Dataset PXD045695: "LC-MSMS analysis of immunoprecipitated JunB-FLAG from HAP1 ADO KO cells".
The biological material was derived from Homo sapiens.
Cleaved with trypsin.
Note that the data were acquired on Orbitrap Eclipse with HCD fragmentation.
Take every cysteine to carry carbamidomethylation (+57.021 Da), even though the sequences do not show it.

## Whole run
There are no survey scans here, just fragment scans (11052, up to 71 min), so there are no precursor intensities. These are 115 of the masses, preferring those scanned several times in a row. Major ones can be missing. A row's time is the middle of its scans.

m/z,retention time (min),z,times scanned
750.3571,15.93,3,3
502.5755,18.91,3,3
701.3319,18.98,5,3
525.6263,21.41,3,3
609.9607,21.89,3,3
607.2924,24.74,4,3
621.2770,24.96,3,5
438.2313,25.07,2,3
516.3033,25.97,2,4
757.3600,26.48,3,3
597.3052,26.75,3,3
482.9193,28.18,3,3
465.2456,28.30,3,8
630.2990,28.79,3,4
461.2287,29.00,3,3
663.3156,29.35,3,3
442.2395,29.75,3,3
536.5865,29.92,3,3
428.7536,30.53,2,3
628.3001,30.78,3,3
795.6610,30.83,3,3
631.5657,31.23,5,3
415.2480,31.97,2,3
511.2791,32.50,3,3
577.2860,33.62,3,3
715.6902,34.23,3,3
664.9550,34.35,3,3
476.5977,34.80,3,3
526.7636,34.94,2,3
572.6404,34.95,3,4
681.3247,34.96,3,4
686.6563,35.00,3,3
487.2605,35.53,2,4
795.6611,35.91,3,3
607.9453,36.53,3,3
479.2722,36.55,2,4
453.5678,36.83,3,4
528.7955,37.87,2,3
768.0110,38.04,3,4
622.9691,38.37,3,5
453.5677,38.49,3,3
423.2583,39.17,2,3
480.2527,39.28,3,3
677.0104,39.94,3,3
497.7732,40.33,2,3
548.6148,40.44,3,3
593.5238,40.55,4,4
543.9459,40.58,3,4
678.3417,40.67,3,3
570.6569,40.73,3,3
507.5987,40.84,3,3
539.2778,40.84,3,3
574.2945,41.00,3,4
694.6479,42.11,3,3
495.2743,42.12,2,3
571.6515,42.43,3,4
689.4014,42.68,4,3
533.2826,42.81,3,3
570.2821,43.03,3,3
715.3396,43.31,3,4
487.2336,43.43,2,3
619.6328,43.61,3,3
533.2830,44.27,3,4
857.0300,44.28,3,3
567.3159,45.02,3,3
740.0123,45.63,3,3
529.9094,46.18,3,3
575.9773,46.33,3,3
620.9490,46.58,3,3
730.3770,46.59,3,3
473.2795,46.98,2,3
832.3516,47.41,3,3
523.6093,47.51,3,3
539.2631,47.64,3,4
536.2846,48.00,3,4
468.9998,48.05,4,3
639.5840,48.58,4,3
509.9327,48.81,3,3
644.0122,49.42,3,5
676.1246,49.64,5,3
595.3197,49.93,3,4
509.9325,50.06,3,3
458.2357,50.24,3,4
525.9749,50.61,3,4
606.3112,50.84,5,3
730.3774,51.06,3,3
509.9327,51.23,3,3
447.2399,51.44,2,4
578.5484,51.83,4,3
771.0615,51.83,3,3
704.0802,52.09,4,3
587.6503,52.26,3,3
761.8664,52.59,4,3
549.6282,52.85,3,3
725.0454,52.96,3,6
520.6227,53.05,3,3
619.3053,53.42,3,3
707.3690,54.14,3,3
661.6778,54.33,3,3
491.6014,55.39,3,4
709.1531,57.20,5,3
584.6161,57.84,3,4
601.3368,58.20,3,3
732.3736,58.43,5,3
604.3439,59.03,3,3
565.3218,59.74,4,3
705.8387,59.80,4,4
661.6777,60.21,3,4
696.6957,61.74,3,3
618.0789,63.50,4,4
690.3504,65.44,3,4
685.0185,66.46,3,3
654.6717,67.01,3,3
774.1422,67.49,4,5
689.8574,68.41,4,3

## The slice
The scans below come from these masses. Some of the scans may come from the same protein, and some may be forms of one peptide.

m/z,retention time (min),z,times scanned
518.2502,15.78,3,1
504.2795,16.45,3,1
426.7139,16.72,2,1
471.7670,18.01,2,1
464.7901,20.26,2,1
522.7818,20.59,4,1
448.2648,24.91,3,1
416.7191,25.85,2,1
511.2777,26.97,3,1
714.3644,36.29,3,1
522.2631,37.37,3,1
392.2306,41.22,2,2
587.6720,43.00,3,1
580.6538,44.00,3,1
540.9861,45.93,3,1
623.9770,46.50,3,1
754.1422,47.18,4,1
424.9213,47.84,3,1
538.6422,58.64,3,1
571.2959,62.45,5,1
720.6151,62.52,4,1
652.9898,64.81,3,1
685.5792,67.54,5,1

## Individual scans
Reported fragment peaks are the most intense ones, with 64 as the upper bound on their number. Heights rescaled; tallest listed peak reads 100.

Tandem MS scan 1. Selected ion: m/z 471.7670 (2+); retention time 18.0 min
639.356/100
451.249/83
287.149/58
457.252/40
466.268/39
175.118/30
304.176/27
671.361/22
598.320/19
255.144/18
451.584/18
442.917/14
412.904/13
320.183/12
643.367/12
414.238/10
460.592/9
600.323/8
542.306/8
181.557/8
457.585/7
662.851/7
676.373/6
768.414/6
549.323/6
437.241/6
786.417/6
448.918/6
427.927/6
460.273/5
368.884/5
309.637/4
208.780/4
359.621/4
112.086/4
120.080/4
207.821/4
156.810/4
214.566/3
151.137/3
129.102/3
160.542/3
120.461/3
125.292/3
Annotation: y7 = 639.36, b2-NH3 = 287.15, y1 = 175.12, b2 = 304.18, b7 = 671.36, y2-NH3 = 255.14, y7^2+ = 320.18, a7 = 643.37, b6 = 600.32, y6 = 542.31, b8 = 768.41, imm. R-NH3 = 112.09, imm. F = 120.08
What it could be:
1) FRPAGAAPR [99%]
From: Putative ribosomal protein eS26-like (RPS26P11, Q5JNZ5) (or a close relative)

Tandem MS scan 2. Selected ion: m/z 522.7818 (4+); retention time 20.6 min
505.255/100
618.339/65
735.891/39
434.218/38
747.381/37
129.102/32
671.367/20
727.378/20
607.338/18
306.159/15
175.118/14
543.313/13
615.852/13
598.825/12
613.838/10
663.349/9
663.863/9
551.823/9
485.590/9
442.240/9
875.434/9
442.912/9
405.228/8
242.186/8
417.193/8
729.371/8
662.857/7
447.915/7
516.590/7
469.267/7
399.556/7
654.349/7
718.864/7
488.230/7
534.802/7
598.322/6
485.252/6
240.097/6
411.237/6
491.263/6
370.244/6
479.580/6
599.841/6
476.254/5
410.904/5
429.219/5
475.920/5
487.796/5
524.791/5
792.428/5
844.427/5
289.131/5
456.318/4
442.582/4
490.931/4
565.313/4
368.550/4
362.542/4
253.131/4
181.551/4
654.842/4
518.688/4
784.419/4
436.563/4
Annotation: y4 = 505.26, y5 = 618.34, b12^2+ = 735.89, y3 = 434.22, y6 = 747.38, b11^2+ = 671.37, b12-NH3^2+ = 727.38, b10^2+ = 607.34, y2 = 306.16, y1 = 175.12, b9^2+ = 543.31, b10-NH3^2+ = 598.83, y7 = 875.43, b10^3+ = 405.23, b2 = 242.19, y3-NH3 = 417.19, y6-H2O = 729.37, b11-NH3^2+ = 662.86, b11^3+ = 447.92, y4-NH3 = 488.23, b9-NH3^2+ = 534.80, b12^3+ iso1 = 491.26, b3 = 370.24, y7-H2O^2+ = 429.22, b13^2+ = 792.43, y2-NH3 = 289.13, b12^3+ = 490.93, b9^3+ = 362.54, y4^2+ = 253.13
What it could be:
1) LKQKAKEMQQQELAQMR [99%]
From: Transcription initiation factor TFIID subunit 4 (TAF4, O00268)

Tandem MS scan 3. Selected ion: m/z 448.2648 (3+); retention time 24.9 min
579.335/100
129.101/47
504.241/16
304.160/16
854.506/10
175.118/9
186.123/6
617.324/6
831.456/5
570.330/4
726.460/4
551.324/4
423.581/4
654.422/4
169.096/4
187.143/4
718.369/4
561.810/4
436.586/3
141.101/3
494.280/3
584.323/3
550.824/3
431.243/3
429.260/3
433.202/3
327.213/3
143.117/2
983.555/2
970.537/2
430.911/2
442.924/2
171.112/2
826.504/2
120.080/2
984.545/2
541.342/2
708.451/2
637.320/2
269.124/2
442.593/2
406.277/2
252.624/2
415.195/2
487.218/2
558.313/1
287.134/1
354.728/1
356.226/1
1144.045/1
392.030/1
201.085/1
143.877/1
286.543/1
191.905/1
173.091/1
Annotation: y10^2+ = 579.34, y4 = 504.24, y2 = 304.16, y1 = 175.12, b2 = 186.12, y5 = 617.32, y7 = 831.46, y10-H2O^2+ = 570.33, b7 = 726.46, y9^2+ iso1 = 551.32, b2-NH3 = 169.10, y6 = 718.37, y8^2+ = 494.28, y9^2+ = 550.82, y3 = 433.20, int. GIR = 327.21, int. GI-CO = 143.12, y8-NH3 = 970.54, prec-NH3^3+ iso1 = 442.92, int. GI = 171.11, b7-H2O = 708.45, prec-NH3^3+ = 442.59, y4^2+ = 252.62, y3-H2O = 415.20, y4-NH3 = 487.22, y2-NH3 = 287.13, b7-H2O^2+ = 354.73, b4 = 356.23, int. AE = 201.09, int. AE-CO = 173.09
What it could be:
1) GKGIRLTIAEER [99%]
From: Small ribosomal subunit protein eS4, X isoform (RPS4X, P62701) (or a close relative)

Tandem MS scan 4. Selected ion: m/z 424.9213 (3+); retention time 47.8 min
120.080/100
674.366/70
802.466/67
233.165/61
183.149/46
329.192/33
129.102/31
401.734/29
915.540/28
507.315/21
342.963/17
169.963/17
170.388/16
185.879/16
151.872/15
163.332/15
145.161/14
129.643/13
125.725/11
Annotation: imm. F = 120.08, y6 = 674.37, y7 = 802.47, a2 = 233.17, y3 = 329.19, y7^2+ = 401.73, y8 = 915.54
What it could be:
1) FLPLKTMLGPR [90%]
From: mRNA-capping enzyme (RNGTT, O60942)

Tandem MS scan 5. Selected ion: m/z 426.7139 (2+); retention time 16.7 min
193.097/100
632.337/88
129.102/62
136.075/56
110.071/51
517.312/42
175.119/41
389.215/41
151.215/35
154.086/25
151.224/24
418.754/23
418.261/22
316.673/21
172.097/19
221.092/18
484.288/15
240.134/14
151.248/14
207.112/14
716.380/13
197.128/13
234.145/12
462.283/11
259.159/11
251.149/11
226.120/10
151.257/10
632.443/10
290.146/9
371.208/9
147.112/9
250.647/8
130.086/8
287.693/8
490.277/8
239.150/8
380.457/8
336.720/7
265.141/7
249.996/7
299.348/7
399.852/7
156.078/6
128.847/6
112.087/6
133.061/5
Annotation: a2 = 193.10, y5 = 632.34, imm. Y = 136.08, y4 = 517.31, y1 = 175.12, y3 = 389.22, y5^2+ = 316.67, b2 = 221.09, y4^2+ = 259.16, y2 = 290.15, y3-H2O = 371.21, y4-NH3^2+ = 250.65, imm. R-NH3 = 112.09
What it could be:
1) GYDKVDR [98%]
From: Polyglutamine-binding protein 1 (PQBP1, O60828)

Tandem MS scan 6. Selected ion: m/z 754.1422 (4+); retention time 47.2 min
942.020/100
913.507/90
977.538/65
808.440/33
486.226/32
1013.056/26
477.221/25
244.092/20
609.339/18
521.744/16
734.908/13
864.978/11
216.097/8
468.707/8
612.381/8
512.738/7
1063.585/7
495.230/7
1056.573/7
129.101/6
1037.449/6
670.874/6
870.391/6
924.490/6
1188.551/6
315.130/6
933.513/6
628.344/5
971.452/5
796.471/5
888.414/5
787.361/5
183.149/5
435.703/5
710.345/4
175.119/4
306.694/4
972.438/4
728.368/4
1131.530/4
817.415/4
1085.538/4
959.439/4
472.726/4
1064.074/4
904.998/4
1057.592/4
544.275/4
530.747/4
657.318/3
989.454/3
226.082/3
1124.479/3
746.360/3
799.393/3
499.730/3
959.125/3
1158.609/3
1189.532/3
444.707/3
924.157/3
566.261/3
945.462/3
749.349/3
Annotation: y17^2+ = 942.02, y16^2+ = 913.51, y18^2+ = 977.54, y14^2+ = 808.44, b10-H2O^2+ = 486.23, y19^2+ = 1013.06, b2 = 244.09, y16^3+ = 609.34, b11-H2O^2+ = 521.74, y13^2+ = 734.91, y15^2+ = 864.98, a2 = 216.10, y6 = 612.38, y20^2+ = 1063.59, b10^2+ = 495.23, y10 = 1056.57, y12^2+ = 670.87, b9-H2O = 870.39, y27^3+ iso1 = 924.49, b13 = 1188.55, b3 = 315.13, y17-NH3^2+ = 933.51, y17^3+ = 628.34, b10-H2O = 971.45, y8 = 796.47, b9 = 888.41, b8 = 787.36, b9-H2O^2+ = 435.70, y1 = 175.12, y6^2+ = 306.69, b10-NH3 = 972.44, b12 = 1131.53, y16-NH3^2+ = 905.00, b5 = 544.28, b11^2+ = 530.75, b10 = 989.45, b2-H2O = 226.08, b9^2+ = 444.71, y27^3+ = 924.16, b12^2+ = 566.26
What it could be:
1) NEAKTGADTTAAGPLFQQRPYPSPGAVLR [99%]
From: Polyglutamine-binding protein 1 (PQBP1, O60828)

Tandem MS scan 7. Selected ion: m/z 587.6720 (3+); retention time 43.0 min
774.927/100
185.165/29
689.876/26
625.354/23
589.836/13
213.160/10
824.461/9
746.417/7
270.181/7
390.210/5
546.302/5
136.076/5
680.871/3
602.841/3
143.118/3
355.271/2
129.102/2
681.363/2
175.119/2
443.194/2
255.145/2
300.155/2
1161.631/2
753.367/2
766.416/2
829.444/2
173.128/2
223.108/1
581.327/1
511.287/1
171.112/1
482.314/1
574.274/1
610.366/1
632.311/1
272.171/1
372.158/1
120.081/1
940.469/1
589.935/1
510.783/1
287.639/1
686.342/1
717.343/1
Annotation: y14^2+ = 774.93, a2 = 185.17, y12^2+ = 689.88, y11^2+ = 625.35, y10^2+ = 589.84, b2 = 213.16, y15^2+ = 824.46, y13^2+ = 746.42, b3 = 270.18, y12-H2O^2+ = 680.87, int. GL-CO = 143.12, y12-NH3^2+ = 681.36, y1 = 175.12, y2-NH3 = 255.15, int. GLE = 300.16, y10-NH3 = 1161.63, y14-NH3^2+ = 766.42, y10-NH3^2+ = 581.33, int. GL = 171.11, y5 = 610.37, y2 = 272.17
What it could be:
1) LVGLEAPSVREQPLPR [99%]
From: Retinol dehydrogenase 13 (RDH13, Q8NBN7)

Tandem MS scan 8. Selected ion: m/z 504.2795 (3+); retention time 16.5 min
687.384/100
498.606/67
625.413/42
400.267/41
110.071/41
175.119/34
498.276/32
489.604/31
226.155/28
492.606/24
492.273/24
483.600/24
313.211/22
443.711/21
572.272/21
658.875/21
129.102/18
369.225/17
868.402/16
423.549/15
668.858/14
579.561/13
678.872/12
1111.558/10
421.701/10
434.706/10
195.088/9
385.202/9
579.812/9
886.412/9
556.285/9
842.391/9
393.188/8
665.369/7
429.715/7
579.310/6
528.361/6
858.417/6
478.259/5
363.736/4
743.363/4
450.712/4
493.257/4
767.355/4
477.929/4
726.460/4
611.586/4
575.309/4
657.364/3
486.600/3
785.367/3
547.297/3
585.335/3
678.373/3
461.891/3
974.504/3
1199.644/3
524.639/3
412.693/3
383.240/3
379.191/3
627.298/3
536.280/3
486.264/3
Annotation: y12^2+ = 687.38, prec-NH3^3+ = 498.61, y5 = 625.41, y3 = 400.27, imm. H = 110.07, y1 = 175.12, prec-H2O^3+ = 498.28, int. PK = 226.16, y5^2+ = 313.21, b8^2+ = 443.71, y11^2+ = 658.88, b8-H2O = 868.40, b12^2+ = 668.86, y12-NH3^2+ = 678.87, b10 = 1111.56, b8-H2O^2+ = 434.71, b2 = 195.09, b8 = 886.41, b10^2+ = 556.29, b7^2+ = 393.19, y4 = 528.36, a8 = 858.42, y6^2+ = 363.74, b7-H2O = 767.36, y6 = 726.46, b7 = 785.37, y10^2+ = 585.34, y12-H2O^2+ = 678.37, y3-NH3 = 383.24, b5 = 627.30
What it could be:
1) HGFREGTTPKPKR [99%]
From: Large ribosomal subunit protein eL37 (RPL37, P61927)

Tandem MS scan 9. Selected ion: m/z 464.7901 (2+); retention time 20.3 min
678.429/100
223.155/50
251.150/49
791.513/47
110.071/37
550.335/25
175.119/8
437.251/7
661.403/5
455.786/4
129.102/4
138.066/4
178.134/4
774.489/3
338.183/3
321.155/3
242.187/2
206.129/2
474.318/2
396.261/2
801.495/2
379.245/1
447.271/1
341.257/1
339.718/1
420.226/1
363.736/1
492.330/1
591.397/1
Annotation: y5 = 678.43, a2 = 223.16, b2 = 251.15, y6 = 791.51, imm. H = 110.07, y4 = 550.34, y1 = 175.12, y3 = 437.25, y5-NH3 = 661.40, prec-H2O^2+ = 455.79, y6-NH3 = 774.49, y2 = 338.18, y2-NH3 = 321.16, int. LK = 242.19, b4-H2O = 474.32, y6^2+ = 396.26, b3 = 379.25, int. KIV = 341.26, y5^2+ = 339.72, y3-NH3 = 420.23, b4 = 492.33, b5 = 591.40
What it could be:
1) HLKIVYR [99%]
From: Large ribosomal subunit protein eL37 (RPL37, P61927)

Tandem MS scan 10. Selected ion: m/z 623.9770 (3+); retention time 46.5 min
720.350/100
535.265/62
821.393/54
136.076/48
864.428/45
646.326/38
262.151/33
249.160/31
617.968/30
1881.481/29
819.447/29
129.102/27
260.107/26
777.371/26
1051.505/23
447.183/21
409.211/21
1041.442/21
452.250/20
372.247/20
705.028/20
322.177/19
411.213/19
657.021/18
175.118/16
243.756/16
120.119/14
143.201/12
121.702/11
Annotation: y6 = 720.35, y4 = 535.27, y7 = 821.39, imm. Y = 136.08, y2 = 262.15, a2 = 249.16, prec-H2O^3+ = 617.97, b6 = 819.45, y9 = 1051.51, y1 = 175.12
What it could be:
1) YLKLWDTETGQCISR [90%]
From: Pre-mRNA-processing factor 17 (CDC40, O60508)

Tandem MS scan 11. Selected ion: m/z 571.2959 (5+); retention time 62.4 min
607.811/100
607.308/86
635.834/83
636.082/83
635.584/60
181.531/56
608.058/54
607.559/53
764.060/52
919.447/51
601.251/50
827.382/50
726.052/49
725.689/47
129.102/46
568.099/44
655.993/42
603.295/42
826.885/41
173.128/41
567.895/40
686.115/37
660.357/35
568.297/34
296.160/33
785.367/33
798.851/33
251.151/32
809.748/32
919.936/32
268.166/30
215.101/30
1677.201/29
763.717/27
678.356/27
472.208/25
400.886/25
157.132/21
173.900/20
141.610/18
Annotation: y4 = 601.25, y13^2+ iso1 = 827.38, prec-NH3^5+ iso1 = 568.10, y9^2+ = 603.30, y13^2+ = 826.89, prec-NH3^5+ = 567.90, b6-H2O = 660.36, prec-NH3^5+ iso2 = 568.30, b3-H2O = 296.16, y6 = 785.37, b2 = 215.10, y19^3+ = 763.72, b6 = 678.36, y3 = 472.21
What it could be:
1) [+42.0106]-ATVIHNPLKALGDQFYKEAIEHCR [90%]
From: Zinc finger protein DPF3 (DPF3, Q92784)

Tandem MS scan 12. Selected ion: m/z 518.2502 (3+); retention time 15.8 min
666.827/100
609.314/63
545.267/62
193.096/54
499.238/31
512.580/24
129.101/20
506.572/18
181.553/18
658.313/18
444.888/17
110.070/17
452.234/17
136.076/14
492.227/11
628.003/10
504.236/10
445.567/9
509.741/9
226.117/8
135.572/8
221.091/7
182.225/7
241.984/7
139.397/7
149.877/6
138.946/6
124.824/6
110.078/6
Annotation: y11^2+ = 666.83, y10^2+ = 609.31, y9^2+ = 545.27, a2 = 193.10, y12^3+ = 499.24, y11-NH3^2+ = 658.31, y11^3+ = 444.89, y7^2+ = 452.23, imm. Y = 136.08, b2 = 221.09
What it could be:
1) GYDKADREEGKER [90%]
From: Polyglutamine-binding protein 1 (PQBP1, O60828)

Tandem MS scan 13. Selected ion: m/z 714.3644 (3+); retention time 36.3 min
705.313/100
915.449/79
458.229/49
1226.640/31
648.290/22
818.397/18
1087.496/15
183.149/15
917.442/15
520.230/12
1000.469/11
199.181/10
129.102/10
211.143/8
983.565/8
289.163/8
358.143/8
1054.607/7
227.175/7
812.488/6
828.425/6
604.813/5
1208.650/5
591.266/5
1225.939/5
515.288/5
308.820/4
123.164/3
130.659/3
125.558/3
Annotation: y8 = 705.31, y10 = 915.45, y10^2+ = 458.23, b14 = 1226.64, y7 = 648.29, y9 = 818.40, y12 = 1087.50, int. PL-CO = 183.15, y5 = 520.23, a2 = 199.18, int. PL = 211.14, y3 = 289.16, b2 = 227.18, b8 = 812.49, b14-H2O^2+ = 604.81, y6 = 591.27
What it could be:
1) LIKVESAAGGGAGDPLGGACAGGR [90%]
From: SH2 domain-containing adapter protein B (SHB, Q15464)

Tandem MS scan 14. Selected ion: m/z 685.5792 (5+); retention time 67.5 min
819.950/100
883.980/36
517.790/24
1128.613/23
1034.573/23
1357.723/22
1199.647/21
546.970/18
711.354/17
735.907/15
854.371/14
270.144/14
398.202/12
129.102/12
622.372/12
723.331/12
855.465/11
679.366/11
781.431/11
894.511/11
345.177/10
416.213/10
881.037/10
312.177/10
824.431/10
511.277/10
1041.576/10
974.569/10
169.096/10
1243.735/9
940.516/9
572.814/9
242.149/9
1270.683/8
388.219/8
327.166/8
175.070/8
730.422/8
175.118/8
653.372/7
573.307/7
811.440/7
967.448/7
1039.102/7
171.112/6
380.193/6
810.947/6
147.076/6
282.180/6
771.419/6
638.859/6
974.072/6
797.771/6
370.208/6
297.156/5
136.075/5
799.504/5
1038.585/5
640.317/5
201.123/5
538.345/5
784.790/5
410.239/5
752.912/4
Annotation: y9^2+ = 517.79, y9 = 1034.57, y6 = 711.35, b8 = 854.37, b7 = 723.33, y7 = 824.43, y4 = 511.28, y10-H2O^2+ = 572.81, y10^3+ = 388.22, y1 = 175.12, y10-NH3^2+ = 573.31, b9 = 967.45, imm. Y = 136.08, y5 = 640.32
What it could be:
1) KDYTSGAMLTGELKKALIEVLQPLIAEHQAR [90%]
From: Tryptophan--tRNA ligase, cytoplasmic (WARS1, P23381)

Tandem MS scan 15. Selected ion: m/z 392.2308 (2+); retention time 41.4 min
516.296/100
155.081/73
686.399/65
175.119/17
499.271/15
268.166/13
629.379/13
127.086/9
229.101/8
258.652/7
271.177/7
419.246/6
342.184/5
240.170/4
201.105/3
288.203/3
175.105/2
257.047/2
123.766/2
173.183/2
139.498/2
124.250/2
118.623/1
Annotation: y4 = 516.30, b2 = 155.08, y6 = 686.40, y1 = 175.12, y4-NH3 = 499.27, b3 = 268.17, y5 = 629.38, a2 = 127.09, int. PM = 229.10, y4^2+ = 258.65, y2-NH3 = 271.18, y3 = 419.25, int. LPM = 342.18, a3 = 240.17, int. PM-CO = 201.11, y2 = 288.20
What it could be:
1) PGLPMLR [99%]
From: G patch domain-containing protein 11 (GPATCH11, Q8N954)

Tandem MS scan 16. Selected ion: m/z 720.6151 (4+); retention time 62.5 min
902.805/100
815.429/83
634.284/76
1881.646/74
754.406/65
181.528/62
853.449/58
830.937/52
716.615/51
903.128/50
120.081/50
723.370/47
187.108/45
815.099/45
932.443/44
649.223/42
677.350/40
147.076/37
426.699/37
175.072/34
Annotation: y21^3+ iso1 = 815.43, y5 = 634.28, y22^3+ = 853.45, imm. F = 120.08, y12^2+ = 723.37, y21^3+ = 815.10, a2 = 147.08, b2 = 175.07
What it could be:
1) SSFDALKELNDTLKKQLNEASEENR [60%]
From: Coiled-coil domain-containing protein 138 (CCDC138, Q96M89), if the peptide is right

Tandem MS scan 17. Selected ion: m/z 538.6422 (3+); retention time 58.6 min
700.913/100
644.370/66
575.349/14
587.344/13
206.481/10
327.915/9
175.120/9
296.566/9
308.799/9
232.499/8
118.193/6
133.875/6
Annotation: y11^2+ = 700.91, y10^2+ = 644.37, y9^2+ = 587.34, y1 = 175.12
What it could be:
1) GGVINLRLSETWLR [90%]
From: tRNA (adenine(58)-N(1))-methyltransferase non-catalytic subunit TRM6 (TRMT6, Q9UJA5)

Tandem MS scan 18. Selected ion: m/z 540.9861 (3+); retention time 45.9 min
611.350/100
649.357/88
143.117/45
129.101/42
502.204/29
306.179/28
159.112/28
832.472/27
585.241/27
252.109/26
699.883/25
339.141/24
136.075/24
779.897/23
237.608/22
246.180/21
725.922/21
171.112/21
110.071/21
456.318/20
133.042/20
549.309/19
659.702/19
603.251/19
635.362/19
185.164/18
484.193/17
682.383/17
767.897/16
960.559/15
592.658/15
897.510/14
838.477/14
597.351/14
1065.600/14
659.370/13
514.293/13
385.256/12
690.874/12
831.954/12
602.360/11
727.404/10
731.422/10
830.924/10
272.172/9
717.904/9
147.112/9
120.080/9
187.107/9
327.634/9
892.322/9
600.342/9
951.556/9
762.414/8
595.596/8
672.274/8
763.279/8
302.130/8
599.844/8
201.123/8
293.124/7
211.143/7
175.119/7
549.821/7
Annotation: y5 = 611.35, a2 = 143.12, y5^2+ = 306.18, y13^2+ = 725.92, b2 = 171.11, b9 = 897.51, y7 = 838.48, y10^2+ = 597.35, y9 = 1065.60, y4 = 514.29, y3 = 385.26, y2 = 272.17, y8 = 951.56, y1 = 175.12
What it could be:
1) AVSAVKNINLPEIPR [99%]
From: AP-3 complex subunit sigma-2 (AP3S2, P59780) (or a close relative)

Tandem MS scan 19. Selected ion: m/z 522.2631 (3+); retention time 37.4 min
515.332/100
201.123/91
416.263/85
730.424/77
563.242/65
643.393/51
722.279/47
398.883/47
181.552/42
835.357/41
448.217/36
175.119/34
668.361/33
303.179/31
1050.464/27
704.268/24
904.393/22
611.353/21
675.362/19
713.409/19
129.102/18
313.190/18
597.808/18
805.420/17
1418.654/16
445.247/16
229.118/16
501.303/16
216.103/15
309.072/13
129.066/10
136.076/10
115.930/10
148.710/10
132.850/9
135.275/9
Annotation: y4 = 515.33, int. SL = 201.12, y3 = 416.26, y6 = 730.42, y5 = 643.39, b6 = 722.28, b7 = 835.36, y1 = 175.12, y2 = 303.18, b9 = 1050.46, b6-H2O = 704.27, b8-H2O = 904.39
What it could be:
1) DTM[+15.9949]RDSLSQVLQR [99%]
From: Biogenesis of lysosome-related organelles complex 1 subunit 5 (BLOC1S5, Q8TDH9)

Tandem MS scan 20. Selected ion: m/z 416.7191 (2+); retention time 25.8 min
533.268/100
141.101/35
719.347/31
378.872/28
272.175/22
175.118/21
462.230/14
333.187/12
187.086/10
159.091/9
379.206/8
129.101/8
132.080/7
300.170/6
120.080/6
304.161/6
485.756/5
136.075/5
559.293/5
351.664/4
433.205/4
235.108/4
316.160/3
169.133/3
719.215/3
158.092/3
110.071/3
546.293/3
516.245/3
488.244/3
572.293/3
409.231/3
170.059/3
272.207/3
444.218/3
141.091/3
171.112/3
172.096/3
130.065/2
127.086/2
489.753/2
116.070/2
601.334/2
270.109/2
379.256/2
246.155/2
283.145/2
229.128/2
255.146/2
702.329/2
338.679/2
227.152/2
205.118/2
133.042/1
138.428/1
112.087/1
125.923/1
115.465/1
Annotation: y5 = 533.27, y6 = 719.35, a2 = 272.18, y1 = 175.12, y4 = 462.23, y3 = 333.19, imm. W = 159.09, b2 = 300.17, y6-NH3^2+ = 351.66, y3-NH3 = 316.16, y1-NH3 = 158.09, y5-NH3 = 516.25, y4-H2O = 444.22, y2 = 246.16, y2-NH3 = 229.13, imm. R-NH3 = 112.09
What it could be:
1) LWAESAR [95%]
From: Retinol dehydrogenase 13 (RDH13, Q8NBN7)

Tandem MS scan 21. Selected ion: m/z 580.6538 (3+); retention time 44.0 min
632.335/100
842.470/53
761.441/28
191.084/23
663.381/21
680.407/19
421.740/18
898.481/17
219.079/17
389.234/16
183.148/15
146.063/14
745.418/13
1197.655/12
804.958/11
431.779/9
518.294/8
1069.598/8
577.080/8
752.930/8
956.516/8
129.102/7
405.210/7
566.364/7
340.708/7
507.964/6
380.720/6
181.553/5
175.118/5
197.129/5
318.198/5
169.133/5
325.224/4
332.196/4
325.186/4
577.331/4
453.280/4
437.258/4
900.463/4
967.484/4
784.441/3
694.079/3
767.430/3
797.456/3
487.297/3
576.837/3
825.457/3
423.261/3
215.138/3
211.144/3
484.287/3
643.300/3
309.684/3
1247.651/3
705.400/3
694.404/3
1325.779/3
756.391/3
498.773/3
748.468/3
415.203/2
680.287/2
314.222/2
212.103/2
Annotation: y5 = 632.34, y7 = 842.47, y13^2+ = 761.44, a2 = 191.08, y11^2+ = 663.38, int. PVKQLN = 680.41, y7^2+ = 421.74, b8 = 898.48, b2 = 219.08, int. PI-CO = 183.15, y6 = 745.42, y10 = 1197.66, y14^2+ = 804.96, y4 = 518.29, y9 = 1069.60, y13-NH3^2+ = 752.93, y8 = 956.52, y3 = 405.21, int. PVKQL = 566.36, y13^3+ = 507.96, y1 = 175.12, int. PV = 197.13, int. PV-CO = 169.13, int. PVK = 325.22, int. LNP = 325.19, int. PVKQ = 453.28, b7 = 784.44, y7-NH3 = 825.46, int. LT = 215.14, int. PI = 211.14, int. KQLN = 484.29, b4 = 415.20, int. NP = 212.10
What it could be:
1) MSPVKQLNPINLTER [99%]
From: RNA 3'-terminal phosphate cyclase (RTCA, O00442)

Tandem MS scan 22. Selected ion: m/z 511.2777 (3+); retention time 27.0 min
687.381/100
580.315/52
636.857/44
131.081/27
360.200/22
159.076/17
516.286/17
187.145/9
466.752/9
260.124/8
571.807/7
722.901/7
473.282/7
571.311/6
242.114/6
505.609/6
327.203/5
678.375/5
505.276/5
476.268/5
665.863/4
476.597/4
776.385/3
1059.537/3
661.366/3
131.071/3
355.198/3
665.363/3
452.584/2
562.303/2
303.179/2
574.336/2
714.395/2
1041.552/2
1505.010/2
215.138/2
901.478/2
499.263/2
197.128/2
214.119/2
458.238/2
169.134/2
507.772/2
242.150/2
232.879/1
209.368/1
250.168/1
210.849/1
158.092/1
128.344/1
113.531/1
Annotation: y13^2+ = 687.38, y11^2+ = 580.32, y12^2+ = 636.86, a2 = 131.08, y4 = 360.20, b2 = 159.08, y10^2+ = 516.29, int. TL-CO = 187.15, y9^2+ = 466.75, b3 = 260.12, y11-NH3^2+ = 571.81, y14^2+ = 722.90, y5 = 473.28, y11-H2O^2+ = 571.31, b3-H2O = 242.11, prec-NH3^3+ = 505.61, y13-H2O^2+ = 678.38, prec-H2O^3+ = 505.28, y8 = 776.39, b10 = 1059.54, y7 = 661.37, b4-H2O = 355.20, y3 = 303.18, y6 = 574.34, y14-NH3^2+ = 714.40, int. TL = 215.14, int. QVRD = 499.26, int. TL-H2O = 197.13, y9-NH3^2+ = 458.24, y10-NH3^2+ = 507.77, int. LQ = 242.15, y1-NH3 = 158.09
What it could be:
1) SATLQVRDSTLGAGR [99%]
From: RNA-binding protein NOB1 (NOB1, Q9ULX3)

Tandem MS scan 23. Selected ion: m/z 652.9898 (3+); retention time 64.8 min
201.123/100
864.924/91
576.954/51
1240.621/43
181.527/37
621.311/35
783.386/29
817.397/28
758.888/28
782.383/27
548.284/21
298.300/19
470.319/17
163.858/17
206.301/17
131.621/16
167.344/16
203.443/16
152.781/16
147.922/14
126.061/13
Annotation: a2 = 201.12, y14^2+ = 864.92, y14^3+ = 576.95, y10 = 1240.62, b14-H2O^2+ = 817.40, y12^2+ = 758.89, y6 = 782.38, y4 = 548.28
What it could be:
1) DIPDYLCGKISFELMR [90%]
From: E3 ubiquitin-protein ligase CHIP (STUB1, Q9UNE7)

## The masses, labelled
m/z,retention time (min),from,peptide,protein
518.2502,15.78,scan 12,GYDKADREEGKER,PQBP1
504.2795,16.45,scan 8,HGFREGTTPKPKR,RPL37
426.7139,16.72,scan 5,GYDKVDR,PQBP1
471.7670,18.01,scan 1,FRPAGAAPR,RPS26P11 (or a close relative)
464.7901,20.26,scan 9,HLKIVYR,RPL37
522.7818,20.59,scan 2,LKQKAKEMQQQELAQMR,TAF4
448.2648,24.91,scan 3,GKGIRLTIAEER,RPS4X (or a close relative)
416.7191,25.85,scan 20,LWAESAR,RDH13
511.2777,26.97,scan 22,SATLQVRDSTLGAGR,NOB1
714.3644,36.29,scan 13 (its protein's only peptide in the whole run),LIKVESAAGGGAGDPLGGACAGGR,SHB (rests on one peptide)
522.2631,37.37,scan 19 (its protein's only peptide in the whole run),DTM[+15.9949]RDSLSQVLQR,BLOC1S5 (rests on one peptide)
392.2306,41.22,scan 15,PGLPMLR,GPATCH11
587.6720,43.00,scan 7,LVGLEAPSVREQPLPR,RDH13
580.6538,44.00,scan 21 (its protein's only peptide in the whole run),MSPVKQLNPINLTER,RTCA (rests on one peptide)
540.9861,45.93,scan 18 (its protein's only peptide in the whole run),AVSAVKNINLPEIPR,AP3S2 (or a close relative) (rests on one peptide)
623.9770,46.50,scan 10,YLKLWDTETGQCISR,CDC40
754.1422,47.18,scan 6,NEAKTGADTTAAGPLFQQRPYPSPGAVLR,PQBP1
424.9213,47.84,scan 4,FLPLKTMLGPR,RNGTT
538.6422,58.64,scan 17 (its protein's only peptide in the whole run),GGVINLRLSETWLR,TRMT6 (rests on one peptide)
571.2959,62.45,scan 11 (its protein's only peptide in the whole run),[+42.0106]-ATVIHNPLKALGDQFYKEAIEHCR,DPF3 (rests on one peptide)
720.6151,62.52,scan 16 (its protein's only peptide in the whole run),SSFDALKELNDTLKKQLNEASEENR (uncertain),"CCDC138, if the peptide is right (rests on one peptide)"
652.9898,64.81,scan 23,DIPDYLCGKISFELMR,STUB1
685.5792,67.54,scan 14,KDYTSGAMLTGELKKALIEVLQPLIAEHQAR,WARS1

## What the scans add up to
- Scans 5, 6 and 12: 3 peptides of Polyglutamine-binding protein 1 (PQBP1, O60828). These scans cover residues 145-151, 164-176 and 225-253 of its 265 residues.
- Scans 7 and 20: 2 peptides of Retinol dehydrogenase 13 (RDH13, Q8NBN7). These scans cover residues 309-331 of its 331 residues.
- Scans 8 and 9: 2 peptides of Large ribosomal subunit protein eL37 (RPL37, P61927). These scans cover residues 66-72 and 76-88 of its 97 residues.